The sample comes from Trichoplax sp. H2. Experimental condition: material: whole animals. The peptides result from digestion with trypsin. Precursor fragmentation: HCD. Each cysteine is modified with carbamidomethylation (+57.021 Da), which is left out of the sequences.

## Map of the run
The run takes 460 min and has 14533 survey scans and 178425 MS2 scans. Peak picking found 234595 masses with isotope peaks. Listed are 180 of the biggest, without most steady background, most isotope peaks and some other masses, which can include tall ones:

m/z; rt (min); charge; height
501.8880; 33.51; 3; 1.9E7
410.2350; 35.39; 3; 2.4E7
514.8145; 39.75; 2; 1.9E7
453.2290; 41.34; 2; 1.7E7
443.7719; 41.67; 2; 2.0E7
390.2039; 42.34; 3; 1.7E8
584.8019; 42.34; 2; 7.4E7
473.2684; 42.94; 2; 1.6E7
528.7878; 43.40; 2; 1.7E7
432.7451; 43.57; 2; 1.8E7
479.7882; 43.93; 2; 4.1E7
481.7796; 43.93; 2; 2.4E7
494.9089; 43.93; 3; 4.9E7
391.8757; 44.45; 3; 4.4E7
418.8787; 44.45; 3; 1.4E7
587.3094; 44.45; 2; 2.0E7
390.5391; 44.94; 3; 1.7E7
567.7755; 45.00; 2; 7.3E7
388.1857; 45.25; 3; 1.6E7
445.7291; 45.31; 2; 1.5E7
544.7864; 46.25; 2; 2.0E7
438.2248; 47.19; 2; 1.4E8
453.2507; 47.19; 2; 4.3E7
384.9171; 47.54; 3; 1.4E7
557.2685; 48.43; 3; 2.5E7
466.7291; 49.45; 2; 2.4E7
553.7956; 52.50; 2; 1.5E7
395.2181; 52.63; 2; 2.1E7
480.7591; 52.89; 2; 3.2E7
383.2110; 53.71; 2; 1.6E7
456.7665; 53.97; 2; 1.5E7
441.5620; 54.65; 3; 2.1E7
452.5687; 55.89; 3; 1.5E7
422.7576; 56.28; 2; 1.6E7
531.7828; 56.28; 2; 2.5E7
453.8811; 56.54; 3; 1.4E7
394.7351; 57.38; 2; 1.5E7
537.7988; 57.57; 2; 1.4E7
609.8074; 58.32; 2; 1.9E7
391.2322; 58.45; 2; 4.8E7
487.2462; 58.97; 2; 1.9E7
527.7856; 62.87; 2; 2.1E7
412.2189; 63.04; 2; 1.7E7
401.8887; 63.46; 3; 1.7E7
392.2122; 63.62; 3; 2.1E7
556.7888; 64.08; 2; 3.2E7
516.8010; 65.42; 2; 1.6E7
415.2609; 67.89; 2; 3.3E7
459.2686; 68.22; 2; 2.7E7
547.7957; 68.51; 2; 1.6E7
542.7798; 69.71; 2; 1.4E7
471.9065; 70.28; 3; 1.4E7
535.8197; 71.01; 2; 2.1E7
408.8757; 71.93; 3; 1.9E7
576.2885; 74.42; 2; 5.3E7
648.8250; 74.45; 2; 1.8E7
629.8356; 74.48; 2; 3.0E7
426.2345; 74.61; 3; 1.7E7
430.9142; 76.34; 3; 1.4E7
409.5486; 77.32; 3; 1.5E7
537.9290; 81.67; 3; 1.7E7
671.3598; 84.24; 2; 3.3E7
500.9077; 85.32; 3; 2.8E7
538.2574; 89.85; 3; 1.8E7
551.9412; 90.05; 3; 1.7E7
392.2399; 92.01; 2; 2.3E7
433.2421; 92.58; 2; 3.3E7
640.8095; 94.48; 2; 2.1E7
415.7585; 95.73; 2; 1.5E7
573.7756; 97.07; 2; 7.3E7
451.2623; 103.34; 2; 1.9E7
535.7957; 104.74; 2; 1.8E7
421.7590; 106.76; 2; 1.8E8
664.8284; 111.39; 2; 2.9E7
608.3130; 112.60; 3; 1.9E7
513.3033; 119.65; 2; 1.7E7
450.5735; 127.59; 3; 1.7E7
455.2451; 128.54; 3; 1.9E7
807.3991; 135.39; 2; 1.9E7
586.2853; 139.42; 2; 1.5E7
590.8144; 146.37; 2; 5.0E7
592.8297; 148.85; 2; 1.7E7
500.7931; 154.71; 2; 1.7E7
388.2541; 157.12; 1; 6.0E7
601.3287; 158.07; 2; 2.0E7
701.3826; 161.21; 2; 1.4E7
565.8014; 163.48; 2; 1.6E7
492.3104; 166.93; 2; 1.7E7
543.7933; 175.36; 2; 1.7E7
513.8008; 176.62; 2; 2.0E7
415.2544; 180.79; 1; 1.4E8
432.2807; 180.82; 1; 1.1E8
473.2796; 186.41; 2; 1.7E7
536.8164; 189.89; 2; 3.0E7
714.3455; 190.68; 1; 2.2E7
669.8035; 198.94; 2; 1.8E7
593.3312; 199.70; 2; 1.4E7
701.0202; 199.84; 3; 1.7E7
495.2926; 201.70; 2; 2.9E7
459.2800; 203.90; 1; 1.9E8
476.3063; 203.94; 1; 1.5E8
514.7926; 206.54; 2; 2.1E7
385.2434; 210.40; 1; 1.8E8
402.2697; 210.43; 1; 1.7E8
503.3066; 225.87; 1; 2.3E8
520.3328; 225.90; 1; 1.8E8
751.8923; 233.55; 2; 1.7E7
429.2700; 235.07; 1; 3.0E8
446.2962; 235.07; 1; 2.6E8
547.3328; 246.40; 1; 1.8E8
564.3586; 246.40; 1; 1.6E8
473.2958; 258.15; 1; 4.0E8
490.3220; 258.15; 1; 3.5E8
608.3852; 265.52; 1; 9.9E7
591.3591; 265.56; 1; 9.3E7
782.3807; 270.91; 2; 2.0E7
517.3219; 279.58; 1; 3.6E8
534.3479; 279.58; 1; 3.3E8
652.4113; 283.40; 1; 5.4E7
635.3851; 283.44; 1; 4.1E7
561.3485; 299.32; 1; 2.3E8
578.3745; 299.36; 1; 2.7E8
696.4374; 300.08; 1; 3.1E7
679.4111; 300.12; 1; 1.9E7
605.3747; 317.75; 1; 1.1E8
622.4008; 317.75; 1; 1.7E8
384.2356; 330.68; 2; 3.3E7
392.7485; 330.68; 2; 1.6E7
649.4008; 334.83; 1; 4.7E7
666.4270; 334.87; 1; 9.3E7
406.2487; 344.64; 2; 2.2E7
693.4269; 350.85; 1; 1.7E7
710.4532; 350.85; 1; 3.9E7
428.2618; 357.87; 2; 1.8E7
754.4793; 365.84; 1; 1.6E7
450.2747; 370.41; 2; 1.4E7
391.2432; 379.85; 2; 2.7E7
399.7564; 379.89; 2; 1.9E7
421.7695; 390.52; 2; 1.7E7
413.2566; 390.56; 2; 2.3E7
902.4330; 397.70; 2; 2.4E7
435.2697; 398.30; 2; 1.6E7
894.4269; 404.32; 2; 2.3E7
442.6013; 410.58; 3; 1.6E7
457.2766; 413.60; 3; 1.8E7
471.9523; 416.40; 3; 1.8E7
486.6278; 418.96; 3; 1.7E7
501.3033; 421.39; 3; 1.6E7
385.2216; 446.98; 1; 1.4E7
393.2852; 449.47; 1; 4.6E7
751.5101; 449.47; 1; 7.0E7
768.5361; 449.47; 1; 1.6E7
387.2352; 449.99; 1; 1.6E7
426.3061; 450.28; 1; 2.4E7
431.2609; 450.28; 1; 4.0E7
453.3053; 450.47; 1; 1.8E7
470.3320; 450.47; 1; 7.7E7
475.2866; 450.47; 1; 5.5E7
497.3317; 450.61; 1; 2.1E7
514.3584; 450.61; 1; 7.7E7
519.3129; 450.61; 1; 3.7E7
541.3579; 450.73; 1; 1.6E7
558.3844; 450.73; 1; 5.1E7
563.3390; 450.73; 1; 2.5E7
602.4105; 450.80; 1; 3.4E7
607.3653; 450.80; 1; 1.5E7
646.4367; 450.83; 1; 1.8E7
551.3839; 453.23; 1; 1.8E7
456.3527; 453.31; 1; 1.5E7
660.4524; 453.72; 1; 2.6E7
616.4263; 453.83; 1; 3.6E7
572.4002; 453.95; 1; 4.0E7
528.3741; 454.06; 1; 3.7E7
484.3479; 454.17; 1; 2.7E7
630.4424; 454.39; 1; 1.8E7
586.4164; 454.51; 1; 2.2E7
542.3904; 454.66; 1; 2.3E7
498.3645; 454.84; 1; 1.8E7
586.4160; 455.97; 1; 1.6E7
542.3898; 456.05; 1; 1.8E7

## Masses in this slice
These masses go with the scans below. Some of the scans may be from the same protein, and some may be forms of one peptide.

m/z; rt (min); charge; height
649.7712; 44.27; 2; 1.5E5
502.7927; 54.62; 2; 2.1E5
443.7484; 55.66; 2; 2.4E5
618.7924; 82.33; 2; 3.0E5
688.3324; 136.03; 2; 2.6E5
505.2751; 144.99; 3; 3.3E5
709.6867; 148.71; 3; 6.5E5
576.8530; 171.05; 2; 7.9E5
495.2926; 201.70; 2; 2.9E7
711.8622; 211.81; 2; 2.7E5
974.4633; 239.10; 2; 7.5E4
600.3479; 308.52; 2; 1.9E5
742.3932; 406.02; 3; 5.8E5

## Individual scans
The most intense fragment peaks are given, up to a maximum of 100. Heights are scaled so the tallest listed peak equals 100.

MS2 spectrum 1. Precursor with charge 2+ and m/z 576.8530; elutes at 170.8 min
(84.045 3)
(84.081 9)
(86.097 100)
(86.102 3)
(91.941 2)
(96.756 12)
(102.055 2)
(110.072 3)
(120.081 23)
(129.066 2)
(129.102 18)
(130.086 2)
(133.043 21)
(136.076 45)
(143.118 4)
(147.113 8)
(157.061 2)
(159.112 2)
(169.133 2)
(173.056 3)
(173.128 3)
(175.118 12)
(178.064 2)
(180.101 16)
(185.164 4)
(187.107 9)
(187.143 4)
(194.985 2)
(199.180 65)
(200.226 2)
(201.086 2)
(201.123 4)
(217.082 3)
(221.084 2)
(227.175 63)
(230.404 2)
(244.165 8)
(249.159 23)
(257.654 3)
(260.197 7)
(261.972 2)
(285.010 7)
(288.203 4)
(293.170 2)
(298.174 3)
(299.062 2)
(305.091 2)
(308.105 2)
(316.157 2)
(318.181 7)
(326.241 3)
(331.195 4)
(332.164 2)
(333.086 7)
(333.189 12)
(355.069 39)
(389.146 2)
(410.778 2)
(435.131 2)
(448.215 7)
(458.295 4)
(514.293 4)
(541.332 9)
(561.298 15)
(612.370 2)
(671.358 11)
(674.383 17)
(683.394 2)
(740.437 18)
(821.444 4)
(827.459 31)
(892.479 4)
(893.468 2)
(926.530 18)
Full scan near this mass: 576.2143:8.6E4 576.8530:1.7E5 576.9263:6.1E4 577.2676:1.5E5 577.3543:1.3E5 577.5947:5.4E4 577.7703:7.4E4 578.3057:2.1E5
Ranked matches:
- LLVSGAAPLSPK: 0.99
What each peak is:
* 84.081 = immonium K-NH3
* 86.097 = immonium L/I
* 129.066 = internal GA
* 129.102 = y(1)-H2O
* 130.086 = y(1)-NH3
* 147.113 = y(1)
* 159.112 = internal VS-CO
* 173.128 = internal LS-CO
* 187.107 = internal VS
* 199.180 = a(2)
* 201.123 = internal LS
* 227.175 = b(2)
* 244.165 = y(2)
* 298.174 = y(6)-NH3^2+
* 326.241 = b(3)
* 331.195 = y(3)
* 541.332 = b(6)
* 612.370 = b(7)
* 740.437 = y(8)
* 827.459 = y(9)
* 926.530 = y(10)
Apparently also in the isolation window: GDCFILDTGR (2+, m/z 577.27): b(2) 173.056, y(1) 175.118, b(3) 333.086, y(3) 333.189, y(4) 448.215, y(5) 561.298, y(6) 674.383, y(7) 821.444

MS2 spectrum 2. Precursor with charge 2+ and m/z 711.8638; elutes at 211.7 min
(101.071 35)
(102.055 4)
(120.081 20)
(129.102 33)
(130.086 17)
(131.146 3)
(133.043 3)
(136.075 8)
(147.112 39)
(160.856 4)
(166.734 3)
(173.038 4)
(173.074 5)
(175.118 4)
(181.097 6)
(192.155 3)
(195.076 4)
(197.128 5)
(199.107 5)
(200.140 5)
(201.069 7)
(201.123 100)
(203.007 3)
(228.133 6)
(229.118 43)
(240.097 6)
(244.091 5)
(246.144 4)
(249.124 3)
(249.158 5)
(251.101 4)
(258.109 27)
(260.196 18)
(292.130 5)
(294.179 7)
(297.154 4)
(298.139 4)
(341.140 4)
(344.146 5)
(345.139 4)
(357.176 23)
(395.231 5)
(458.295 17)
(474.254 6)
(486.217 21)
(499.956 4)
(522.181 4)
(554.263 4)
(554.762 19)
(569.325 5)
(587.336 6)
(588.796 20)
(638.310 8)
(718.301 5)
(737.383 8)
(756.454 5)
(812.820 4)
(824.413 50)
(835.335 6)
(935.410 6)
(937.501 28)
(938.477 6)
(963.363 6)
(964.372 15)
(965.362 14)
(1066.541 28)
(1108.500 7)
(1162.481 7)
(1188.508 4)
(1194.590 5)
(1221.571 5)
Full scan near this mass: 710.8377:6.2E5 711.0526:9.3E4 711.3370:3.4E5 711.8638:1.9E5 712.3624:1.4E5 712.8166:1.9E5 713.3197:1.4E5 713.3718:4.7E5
Ranked matches:
- DLQELSVNETFK: 0.90
What each peak is:
* 101.071 = immonium Q
* 102.055 = immonium E
* 120.081 = immonium F
* 129.102 = y(1)-H2O
* 130.086 = y(1)-NH3
* 147.112 = y(1)
* 201.123 = a(2)
* 229.118 = b(2)
* 240.097 = internal QE-H2O
* 244.091 = internal NE
* 249.124 = internal TF
* 258.109 = internal QE
* 294.179 = y(2)
* 345.139 = internal NET
* 357.176 = b(3)
* 395.231 = y(3)
* 486.217 = b(4)
* 588.796 = y(10)-H2O^2+
* 638.310 = y(5)
* 737.383 = y(6)
* 824.413 = y(7)
* 937.501 = y(8)
* 1066.541 = y(9)
* 1194.590 = y(10)

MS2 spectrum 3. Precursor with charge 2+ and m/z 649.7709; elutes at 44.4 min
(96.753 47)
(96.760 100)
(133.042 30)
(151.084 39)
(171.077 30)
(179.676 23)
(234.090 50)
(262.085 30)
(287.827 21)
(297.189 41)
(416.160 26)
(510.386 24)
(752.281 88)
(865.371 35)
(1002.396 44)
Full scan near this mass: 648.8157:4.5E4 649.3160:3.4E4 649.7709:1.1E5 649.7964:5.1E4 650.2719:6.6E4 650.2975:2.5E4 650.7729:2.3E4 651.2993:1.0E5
Ranked matches:
- CTTAICDNSEK: 0.90
What each peak is:
* 133.042 = a(1)
* 234.090 = a(2)
* 262.085 = b(2)
* 416.160 = b(4)-H2O
* 752.281 = y(6)
* 865.371 = y(7)

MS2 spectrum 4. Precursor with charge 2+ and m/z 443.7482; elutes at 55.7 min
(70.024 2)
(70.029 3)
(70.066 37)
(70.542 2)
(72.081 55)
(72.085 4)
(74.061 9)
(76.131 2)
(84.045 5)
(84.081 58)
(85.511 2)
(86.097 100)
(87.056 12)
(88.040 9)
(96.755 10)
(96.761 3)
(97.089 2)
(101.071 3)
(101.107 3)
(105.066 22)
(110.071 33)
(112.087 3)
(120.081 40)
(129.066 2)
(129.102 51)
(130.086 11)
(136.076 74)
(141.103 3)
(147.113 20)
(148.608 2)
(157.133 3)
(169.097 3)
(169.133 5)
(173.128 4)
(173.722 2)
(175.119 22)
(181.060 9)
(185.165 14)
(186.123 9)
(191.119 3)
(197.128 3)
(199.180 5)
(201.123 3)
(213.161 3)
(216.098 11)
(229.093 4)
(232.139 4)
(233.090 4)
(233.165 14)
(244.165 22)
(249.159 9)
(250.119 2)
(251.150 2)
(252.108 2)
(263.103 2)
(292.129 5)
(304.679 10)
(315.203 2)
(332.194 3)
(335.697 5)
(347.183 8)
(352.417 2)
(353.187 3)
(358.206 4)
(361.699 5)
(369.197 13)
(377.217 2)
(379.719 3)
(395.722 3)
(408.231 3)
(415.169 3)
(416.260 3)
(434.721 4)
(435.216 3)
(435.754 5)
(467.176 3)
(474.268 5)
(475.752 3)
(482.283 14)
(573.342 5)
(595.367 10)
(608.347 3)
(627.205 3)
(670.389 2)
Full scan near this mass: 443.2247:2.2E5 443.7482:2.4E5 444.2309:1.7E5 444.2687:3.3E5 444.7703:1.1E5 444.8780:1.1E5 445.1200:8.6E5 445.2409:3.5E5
Ranked matches:
- AGYLLHGR: 0.99
What each peak is:
* 86.097 = immonium L/I
* 101.071 = a(2)
* 110.071 = immonium H
* 112.087 = immonium R-NH3
* 129.066 = b(2)
* 136.076 = immonium Y
* 175.119 = y(1)
* 232.139 = y(2)
* 292.129 = b(3)
* 369.197 = y(3)
* 379.719 = y(6)^2+
* 408.231 = y(7)^2+
* 482.283 = y(4)
* 595.367 = y(5)

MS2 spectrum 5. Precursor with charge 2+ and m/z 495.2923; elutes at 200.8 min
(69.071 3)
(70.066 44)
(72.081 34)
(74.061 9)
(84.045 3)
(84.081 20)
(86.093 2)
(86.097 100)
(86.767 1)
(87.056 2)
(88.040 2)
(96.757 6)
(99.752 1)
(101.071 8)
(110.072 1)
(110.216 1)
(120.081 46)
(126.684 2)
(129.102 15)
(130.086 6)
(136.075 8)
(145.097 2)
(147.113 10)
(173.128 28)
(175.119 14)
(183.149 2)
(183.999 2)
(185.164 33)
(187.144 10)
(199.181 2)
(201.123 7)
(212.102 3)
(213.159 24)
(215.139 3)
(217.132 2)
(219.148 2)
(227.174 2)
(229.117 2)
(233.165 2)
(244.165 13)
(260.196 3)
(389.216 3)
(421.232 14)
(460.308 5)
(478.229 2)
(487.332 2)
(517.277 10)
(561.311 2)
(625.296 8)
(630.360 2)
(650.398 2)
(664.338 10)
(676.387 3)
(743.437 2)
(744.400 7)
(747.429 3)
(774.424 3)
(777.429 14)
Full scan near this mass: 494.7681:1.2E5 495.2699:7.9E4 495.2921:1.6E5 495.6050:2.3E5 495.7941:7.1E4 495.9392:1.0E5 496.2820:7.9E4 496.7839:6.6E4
Ranked matches:
- VLLFQVDR: 0.98
What each peak is:
* 72.081 = immonium V
* 84.045 = immonium Q-NH3
* 86.097 = immonium L/I
* 88.040 = immonium D
* 101.071 = immonium Q
* 120.081 = immonium F
* 175.119 = y(1)
* 185.164 = a(2)
* 199.181 = internal LL-CO
* 213.159 = b(2)
* 227.174 = internal LL
* 389.216 = y(3)
* 517.277 = y(4)
* 664.338 = y(5)
* 777.429 = y(6)
Apparently also in the isolation window: KYDAFIASESLIK (3+, m/z 495.60): y(1) 147.113, y(2) 260.196, b(4) 478.229, b(5) 625.296, y(6) 676.387, y(7) 747.429

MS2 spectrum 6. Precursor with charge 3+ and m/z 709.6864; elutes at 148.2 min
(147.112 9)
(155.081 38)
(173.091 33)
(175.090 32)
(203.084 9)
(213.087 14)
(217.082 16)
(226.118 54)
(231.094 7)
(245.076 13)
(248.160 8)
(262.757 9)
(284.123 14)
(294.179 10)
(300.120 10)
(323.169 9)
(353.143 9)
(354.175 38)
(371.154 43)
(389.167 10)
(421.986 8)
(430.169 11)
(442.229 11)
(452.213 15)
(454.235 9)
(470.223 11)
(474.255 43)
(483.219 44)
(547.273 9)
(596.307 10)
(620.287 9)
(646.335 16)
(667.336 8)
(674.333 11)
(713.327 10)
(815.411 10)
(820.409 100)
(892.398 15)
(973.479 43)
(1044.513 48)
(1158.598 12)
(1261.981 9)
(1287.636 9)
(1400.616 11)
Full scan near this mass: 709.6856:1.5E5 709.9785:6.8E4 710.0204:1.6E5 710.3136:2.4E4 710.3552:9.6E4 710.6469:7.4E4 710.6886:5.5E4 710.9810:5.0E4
Ranked matches:
- ATESVPQQEIASAAANQHFK: 0.90
What each peak is:
* 147.112 = y(1)
* 155.081 = b(2)-H2O
* 173.091 = b(2)
* 213.087 = internal TE-H2O
* 217.082 = internal ES
* 226.118 = internal PQ
* 231.094 = internal TE
* 284.123 = b(3)-H2O
* 294.179 = y(2)
* 354.175 = internal PQQ
* 371.154 = b(4)-H2O
* 389.167 = b(4)
* 442.229 = internal QEIA
* 470.223 = b(5)-H2O
* 483.219 = internal PQQE
* 667.336 = internal PQQEIA
* 815.411 = y(7)
* 820.409 = y(15)^2+
* 973.479 = y(9)
* 1044.513 = y(10)

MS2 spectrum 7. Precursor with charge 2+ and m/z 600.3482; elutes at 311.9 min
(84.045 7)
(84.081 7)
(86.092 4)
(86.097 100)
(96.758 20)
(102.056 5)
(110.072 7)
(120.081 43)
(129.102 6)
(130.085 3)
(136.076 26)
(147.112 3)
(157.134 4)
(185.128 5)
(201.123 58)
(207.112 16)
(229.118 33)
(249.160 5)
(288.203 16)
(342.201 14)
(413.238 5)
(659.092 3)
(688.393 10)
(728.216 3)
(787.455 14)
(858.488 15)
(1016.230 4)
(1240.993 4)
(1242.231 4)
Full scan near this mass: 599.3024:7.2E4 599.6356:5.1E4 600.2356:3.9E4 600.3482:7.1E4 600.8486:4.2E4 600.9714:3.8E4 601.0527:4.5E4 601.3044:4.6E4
Ranked matches:
- DIIAVADILEK: 0.99
What each peak is:
* 84.045 = immonium E-H2O
* 84.081 = immonium K-NH3
* 86.097 = immonium L/I
* 102.056 = immonium E
* 129.102 = y(1)-H2O
* 130.085 = y(1)-NH3
* 147.112 = y(1)
* 157.134 = internal IA-CO
* 185.128 = internal IA
* 201.123 = a(2)
* 229.118 = b(2)
* 342.201 = b(3)
* 413.238 = b(4)
* 688.393 = y(6)
* 787.455 = y(7)
* 858.488 = y(8)

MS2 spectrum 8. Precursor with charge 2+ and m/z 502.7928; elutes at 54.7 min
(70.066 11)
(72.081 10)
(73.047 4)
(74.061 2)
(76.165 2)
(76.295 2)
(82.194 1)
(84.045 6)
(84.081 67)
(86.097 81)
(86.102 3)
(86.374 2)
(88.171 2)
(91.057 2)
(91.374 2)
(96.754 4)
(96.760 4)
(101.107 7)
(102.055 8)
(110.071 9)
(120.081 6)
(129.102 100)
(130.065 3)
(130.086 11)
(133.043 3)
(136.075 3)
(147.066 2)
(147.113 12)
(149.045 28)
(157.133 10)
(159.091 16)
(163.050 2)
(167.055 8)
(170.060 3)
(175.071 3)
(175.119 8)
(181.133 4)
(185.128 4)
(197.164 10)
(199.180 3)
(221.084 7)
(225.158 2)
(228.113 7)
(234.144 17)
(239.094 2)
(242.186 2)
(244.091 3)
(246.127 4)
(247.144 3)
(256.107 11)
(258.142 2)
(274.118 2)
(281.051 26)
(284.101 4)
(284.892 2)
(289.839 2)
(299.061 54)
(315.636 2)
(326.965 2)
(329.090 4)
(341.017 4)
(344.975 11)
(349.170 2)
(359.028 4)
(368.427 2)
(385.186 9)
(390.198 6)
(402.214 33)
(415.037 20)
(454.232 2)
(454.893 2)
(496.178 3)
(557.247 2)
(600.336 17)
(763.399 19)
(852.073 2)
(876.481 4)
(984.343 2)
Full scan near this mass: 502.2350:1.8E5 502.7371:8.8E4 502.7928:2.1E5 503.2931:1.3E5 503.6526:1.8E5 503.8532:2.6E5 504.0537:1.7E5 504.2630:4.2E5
Ranked matches:
- KIYPINEK: 0.98
What each peak is:
* 70.066 = immonium P
* 84.045 = immonium E-H2O
* 84.081 = immonium K-NH3
* 86.097 = immonium L/I
* 101.107 = a(1)
* 102.055 = immonium E
* 129.102 = y(1)-H2O
* 130.086 = y(1)-NH3
* 136.075 = immonium Y
* 147.113 = y(1)
* 225.158 = b(2)-NH3
* 242.186 = b(2)
* 258.142 = y(2)-H2O
* 390.198 = y(3)
* 454.232 = internal PINE
* 600.336 = y(5)
* 763.399 = y(6)
* 876.481 = y(7)

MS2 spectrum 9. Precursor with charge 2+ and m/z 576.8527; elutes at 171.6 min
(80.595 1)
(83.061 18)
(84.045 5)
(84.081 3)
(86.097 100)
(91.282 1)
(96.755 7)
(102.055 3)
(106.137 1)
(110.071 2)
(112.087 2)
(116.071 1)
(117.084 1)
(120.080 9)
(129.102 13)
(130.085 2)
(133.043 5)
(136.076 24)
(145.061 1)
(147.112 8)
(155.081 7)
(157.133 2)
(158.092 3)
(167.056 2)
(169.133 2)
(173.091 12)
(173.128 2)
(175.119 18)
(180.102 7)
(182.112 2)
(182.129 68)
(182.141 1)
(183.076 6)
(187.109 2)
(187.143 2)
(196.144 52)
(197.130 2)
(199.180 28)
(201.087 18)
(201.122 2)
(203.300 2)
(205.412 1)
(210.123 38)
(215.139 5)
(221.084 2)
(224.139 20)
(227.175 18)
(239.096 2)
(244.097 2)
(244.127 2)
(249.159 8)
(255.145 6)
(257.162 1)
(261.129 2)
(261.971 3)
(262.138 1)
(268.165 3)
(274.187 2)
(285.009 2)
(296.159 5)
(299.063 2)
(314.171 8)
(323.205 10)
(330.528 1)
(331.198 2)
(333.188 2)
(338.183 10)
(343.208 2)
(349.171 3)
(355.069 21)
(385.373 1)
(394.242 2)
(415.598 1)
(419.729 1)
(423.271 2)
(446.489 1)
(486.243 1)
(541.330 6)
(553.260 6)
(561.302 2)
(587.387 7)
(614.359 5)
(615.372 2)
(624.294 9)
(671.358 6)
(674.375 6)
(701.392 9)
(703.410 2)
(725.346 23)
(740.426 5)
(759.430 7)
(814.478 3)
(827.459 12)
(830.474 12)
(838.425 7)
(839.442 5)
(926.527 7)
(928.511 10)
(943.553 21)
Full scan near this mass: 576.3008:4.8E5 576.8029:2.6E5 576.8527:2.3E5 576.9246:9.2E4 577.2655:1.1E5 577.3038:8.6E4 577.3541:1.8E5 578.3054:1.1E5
The same precursor as scan 1. The peaks in common include scan 1's b(2), b(6), y(1), y(3), y(8), y(9) and y(10).
Ranked matches:
- LLVSGAAPLSPK: 0.99
What each peak is:
* 84.081 = immonium K-NH3
* 86.097 = immonium L/I
* 129.102 = y(1)-H2O
* 130.085 = y(1)-NH3
* 147.112 = y(1)
* 199.180 = a(2)
* 227.175 = b(2)
* 244.127 = internal VSG
* 314.171 = y(3)-NH3
* 331.198 = y(3)
* 541.330 = b(6)
* 740.426 = y(8)
* 827.459 = y(9)
* 926.527 = y(10)
Apparently also in the isolation window: EALLTAGFSDK (2+, m/z 576.30): b(2) 201.087, y(2) 262.138, y(3) 349.171, y(5) 553.260, y(6) 624.294, y(7) 725.346, y(8) 838.425

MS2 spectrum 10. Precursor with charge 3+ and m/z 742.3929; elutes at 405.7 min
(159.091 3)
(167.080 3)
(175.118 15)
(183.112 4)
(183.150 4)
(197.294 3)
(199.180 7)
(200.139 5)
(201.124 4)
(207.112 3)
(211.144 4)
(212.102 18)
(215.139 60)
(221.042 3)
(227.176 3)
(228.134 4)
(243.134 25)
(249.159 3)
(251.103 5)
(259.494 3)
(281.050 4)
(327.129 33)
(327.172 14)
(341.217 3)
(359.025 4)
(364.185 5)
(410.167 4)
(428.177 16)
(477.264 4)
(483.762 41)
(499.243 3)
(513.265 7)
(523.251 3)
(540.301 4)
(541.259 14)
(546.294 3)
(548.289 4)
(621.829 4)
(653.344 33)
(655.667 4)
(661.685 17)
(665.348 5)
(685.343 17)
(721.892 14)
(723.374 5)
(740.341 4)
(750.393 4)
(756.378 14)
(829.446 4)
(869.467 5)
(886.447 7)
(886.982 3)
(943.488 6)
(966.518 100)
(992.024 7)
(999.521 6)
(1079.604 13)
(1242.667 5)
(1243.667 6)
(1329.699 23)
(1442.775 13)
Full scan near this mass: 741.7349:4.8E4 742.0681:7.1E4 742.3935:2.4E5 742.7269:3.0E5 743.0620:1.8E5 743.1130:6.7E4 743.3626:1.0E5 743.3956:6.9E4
Ranked matches:
- IEPNDTLLSYLPLAHMLER: 0.99
What each peak is:
* 175.118 = y(1)
* 183.112 = internal LS-H2O
* 183.150 = internal LP-CO
* 199.180 = internal LL-CO
* 201.124 = internal LS
* 211.144 = internal LP
* 212.102 = internal PN
* 215.139 = a(2)
* 227.176 = internal LL
* 243.134 = b(2)
* 251.103 = internal SY
* 327.129 = internal PND
* 364.185 = internal LSY
* 428.177 = internal PNDT
* 483.762 = y(8)^2+
* 540.301 = y(9)^2+
* 541.259 = internal PNDTL
* 548.289 = y(4)
* 621.829 = y(10)^2+
* 661.685 = y(17)^3+
* 665.348 = y(11)^2+
* 685.343 = y(5)
* 721.892 = y(12)^2+
* 756.378 = y(6)
* 869.467 = y(7)
* 943.488 = y(16)^2+
* 966.518 = y(8)
* 992.024 = y(17)^2+
* 1079.604 = y(9)
* 1242.667 = y(10)
* 1243.667 = y(10) isotope
* 1329.699 = y(11)
* 1442.775 = y(12)

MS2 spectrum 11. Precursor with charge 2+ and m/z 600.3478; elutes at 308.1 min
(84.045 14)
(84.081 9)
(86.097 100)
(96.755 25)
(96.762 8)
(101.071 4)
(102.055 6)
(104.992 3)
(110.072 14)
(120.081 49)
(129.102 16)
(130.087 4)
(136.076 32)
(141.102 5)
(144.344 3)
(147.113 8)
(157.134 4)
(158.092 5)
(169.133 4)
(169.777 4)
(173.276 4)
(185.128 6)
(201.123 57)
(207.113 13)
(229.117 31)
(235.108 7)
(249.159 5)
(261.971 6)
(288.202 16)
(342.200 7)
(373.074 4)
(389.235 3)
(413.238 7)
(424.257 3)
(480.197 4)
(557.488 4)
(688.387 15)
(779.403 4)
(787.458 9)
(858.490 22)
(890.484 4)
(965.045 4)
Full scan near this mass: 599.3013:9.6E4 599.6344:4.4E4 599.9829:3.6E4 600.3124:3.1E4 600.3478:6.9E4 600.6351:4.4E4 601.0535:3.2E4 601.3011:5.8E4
Same precursor as scan 7, but 4 min earlier. The peaks in common include scan 7's b(2), b(3), b(4), y(1), y(6), y(7) and y(8).
Ranked matches:
- DIIAVADILEK: 0.99
What each peak is:
* 84.045 = immonium E-H2O
* 84.081 = immonium K-NH3
* 86.097 = immonium L/I
* 102.055 = immonium E
* 129.102 = y(1)-H2O
* 130.087 = y(1)-NH3
* 147.113 = y(1)
* 157.134 = internal IA-CO
* 185.128 = internal IA
* 201.123 = a(2)
* 229.117 = b(2)
* 342.200 = b(3)
* 389.235 = y(3)
* 413.238 = b(4)
* 688.387 = y(6)
* 787.458 = y(7)
* 858.490 = y(8)

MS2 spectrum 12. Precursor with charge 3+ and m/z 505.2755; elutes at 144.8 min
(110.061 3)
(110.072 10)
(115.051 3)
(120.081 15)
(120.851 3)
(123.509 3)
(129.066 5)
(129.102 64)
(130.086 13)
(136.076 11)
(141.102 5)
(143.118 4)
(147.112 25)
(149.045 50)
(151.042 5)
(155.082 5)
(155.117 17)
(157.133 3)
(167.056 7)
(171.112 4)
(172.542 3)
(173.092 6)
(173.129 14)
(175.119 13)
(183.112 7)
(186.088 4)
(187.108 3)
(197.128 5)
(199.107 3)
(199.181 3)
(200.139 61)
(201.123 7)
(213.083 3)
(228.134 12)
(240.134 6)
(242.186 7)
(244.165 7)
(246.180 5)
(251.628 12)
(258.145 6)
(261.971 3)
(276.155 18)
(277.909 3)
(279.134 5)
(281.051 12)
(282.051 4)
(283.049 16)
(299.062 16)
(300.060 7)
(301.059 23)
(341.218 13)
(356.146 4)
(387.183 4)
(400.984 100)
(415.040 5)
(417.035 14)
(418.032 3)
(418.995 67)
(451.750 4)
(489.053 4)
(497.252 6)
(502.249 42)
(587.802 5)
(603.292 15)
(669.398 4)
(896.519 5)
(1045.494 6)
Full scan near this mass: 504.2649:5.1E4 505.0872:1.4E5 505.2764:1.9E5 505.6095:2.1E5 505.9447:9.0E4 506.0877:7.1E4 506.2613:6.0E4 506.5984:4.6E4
Ranked matches:
- NIIKIDDVTPEEK: 0.99
What each peak is:
* 129.102 = y(1)-H2O
* 130.086 = y(1)-NH3
* 147.112 = y(1)
* 200.139 = a(2)
* 228.134 = b(2)
* 251.628 = y(4)^2+
* 258.145 = y(2)-H2O
* 276.155 = y(2)
* 341.218 = b(3)
* 356.146 = internal PEE
* 387.183 = y(3)-H2O
* 502.249 = y(4)
* 603.292 = y(5)
* 1045.494 = y(9)

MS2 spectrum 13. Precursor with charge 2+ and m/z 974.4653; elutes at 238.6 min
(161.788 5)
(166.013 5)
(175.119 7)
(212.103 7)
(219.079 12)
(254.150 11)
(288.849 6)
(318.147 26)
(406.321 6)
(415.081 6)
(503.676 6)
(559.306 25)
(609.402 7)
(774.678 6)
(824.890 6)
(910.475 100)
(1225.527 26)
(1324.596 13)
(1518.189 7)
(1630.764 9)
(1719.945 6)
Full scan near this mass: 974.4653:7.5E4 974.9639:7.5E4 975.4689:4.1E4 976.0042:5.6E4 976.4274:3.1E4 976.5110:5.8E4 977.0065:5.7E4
Ranked matches: unknown

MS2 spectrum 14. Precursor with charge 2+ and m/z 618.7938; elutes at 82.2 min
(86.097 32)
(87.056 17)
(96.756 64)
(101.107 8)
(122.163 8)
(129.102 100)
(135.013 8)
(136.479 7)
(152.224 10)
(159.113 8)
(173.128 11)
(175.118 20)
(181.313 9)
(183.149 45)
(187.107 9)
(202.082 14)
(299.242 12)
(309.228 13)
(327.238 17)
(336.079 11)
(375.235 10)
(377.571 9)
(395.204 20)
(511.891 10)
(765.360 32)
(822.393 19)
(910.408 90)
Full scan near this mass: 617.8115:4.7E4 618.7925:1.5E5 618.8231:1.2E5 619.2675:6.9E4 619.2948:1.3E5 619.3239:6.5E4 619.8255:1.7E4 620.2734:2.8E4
Ranked matches:
- VSNNGPCLGYR: 0.99
What each peak is:
* 86.097 = immonium L/I
* 87.056 = immonium N
* 159.113 = a(2)
* 175.118 = y(1)
* 187.107 = b(2)
* 395.204 = y(3)
* 765.360 = y(6)
* 822.393 = y(7)

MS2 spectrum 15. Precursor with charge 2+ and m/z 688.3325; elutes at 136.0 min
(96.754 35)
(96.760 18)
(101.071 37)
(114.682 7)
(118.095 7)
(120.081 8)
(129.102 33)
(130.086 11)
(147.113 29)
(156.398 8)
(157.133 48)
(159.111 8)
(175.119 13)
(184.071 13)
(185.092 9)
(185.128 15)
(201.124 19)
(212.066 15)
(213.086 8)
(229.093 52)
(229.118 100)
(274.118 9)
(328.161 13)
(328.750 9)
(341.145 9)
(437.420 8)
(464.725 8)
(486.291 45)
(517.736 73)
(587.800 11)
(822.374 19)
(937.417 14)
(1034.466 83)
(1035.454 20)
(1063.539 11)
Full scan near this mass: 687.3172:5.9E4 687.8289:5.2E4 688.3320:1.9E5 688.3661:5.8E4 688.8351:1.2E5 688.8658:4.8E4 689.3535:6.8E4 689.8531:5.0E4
Ranked matches:
- LDLPDSEDSGTVK: 0.90
What each peak is:
* 129.102 = y(1)-H2O
* 130.086 = y(1)-NH3
* 147.113 = y(1)
* 185.092 = internal PD-CO
* 201.124 = a(2)
* 213.086 = internal PD
* 229.118 = b(2)
* 517.736 = y(10)^2+
* 937.417 = y(9)
* 1034.466 = y(10)

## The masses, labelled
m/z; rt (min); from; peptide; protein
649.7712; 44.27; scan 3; CTTAICDNSEK; Long-chain-fatty-acid--CoA ligase (B3S7J0)
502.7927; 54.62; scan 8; KIYPINEK; GrpE protein homolog (B3RNA7)
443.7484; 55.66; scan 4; AGYLLHGR; GrpE protein homolog (B3RNA7)
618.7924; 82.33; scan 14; VSNNGPCLGYR; Long-chain-fatty-acid--CoA ligase (B3S7J0)
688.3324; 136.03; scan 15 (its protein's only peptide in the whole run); LDLPDSEDSGTVK; Platelet-derived growth factor (PDGF) family profile domain-containing protein (B3RZ94) (rests on one peptide)
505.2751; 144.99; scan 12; NIIKIDDVTPEEK; Long-chain-fatty-acid--CoA ligase (B3S7J0)
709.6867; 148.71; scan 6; ATESVPQQEIASAAANQHFK; GrpE protein homolog (B3RNA7)
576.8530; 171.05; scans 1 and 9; LLVSGAAPLSPK; Long-chain-fatty-acid--CoA ligase (B3S7J0)
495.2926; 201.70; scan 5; VLLFQVDR; GST N-terminal domain-containing protein (B3RSZ6)
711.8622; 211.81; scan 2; DLQELSVNETFK; Long-chain-fatty-acid--CoA ligase (B3S7J0)
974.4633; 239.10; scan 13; no label; -
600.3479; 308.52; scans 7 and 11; DIIAVADILEK; GrpE protein homolog (B3RNA7)
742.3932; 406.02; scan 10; IEPNDTLLSYLPLAHMLER; Long-chain-fatty-acid--CoA ligase (B3S7J0)

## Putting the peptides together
- Scans 1, 2, 3, 9, 10, 12 and 14: 6 peptides of Long-chain-fatty-acid--CoA ligase (TRIADDRAFT_50825, B3S7J0, Trichoplax adhaerens). These scans cover residues 55-65, 148-158, 174-186, 250-268, 371-382 and 561-572 of its 634 residues.
- Scans 4, 6, 7, 8 and 11: 4 peptides of GrpE protein homolog (TRIADDRAFT_21754, B3RNA7, Trichoplax adhaerens). These scans cover residues 82-112, 136-143 and 171-178 of its 191 residues.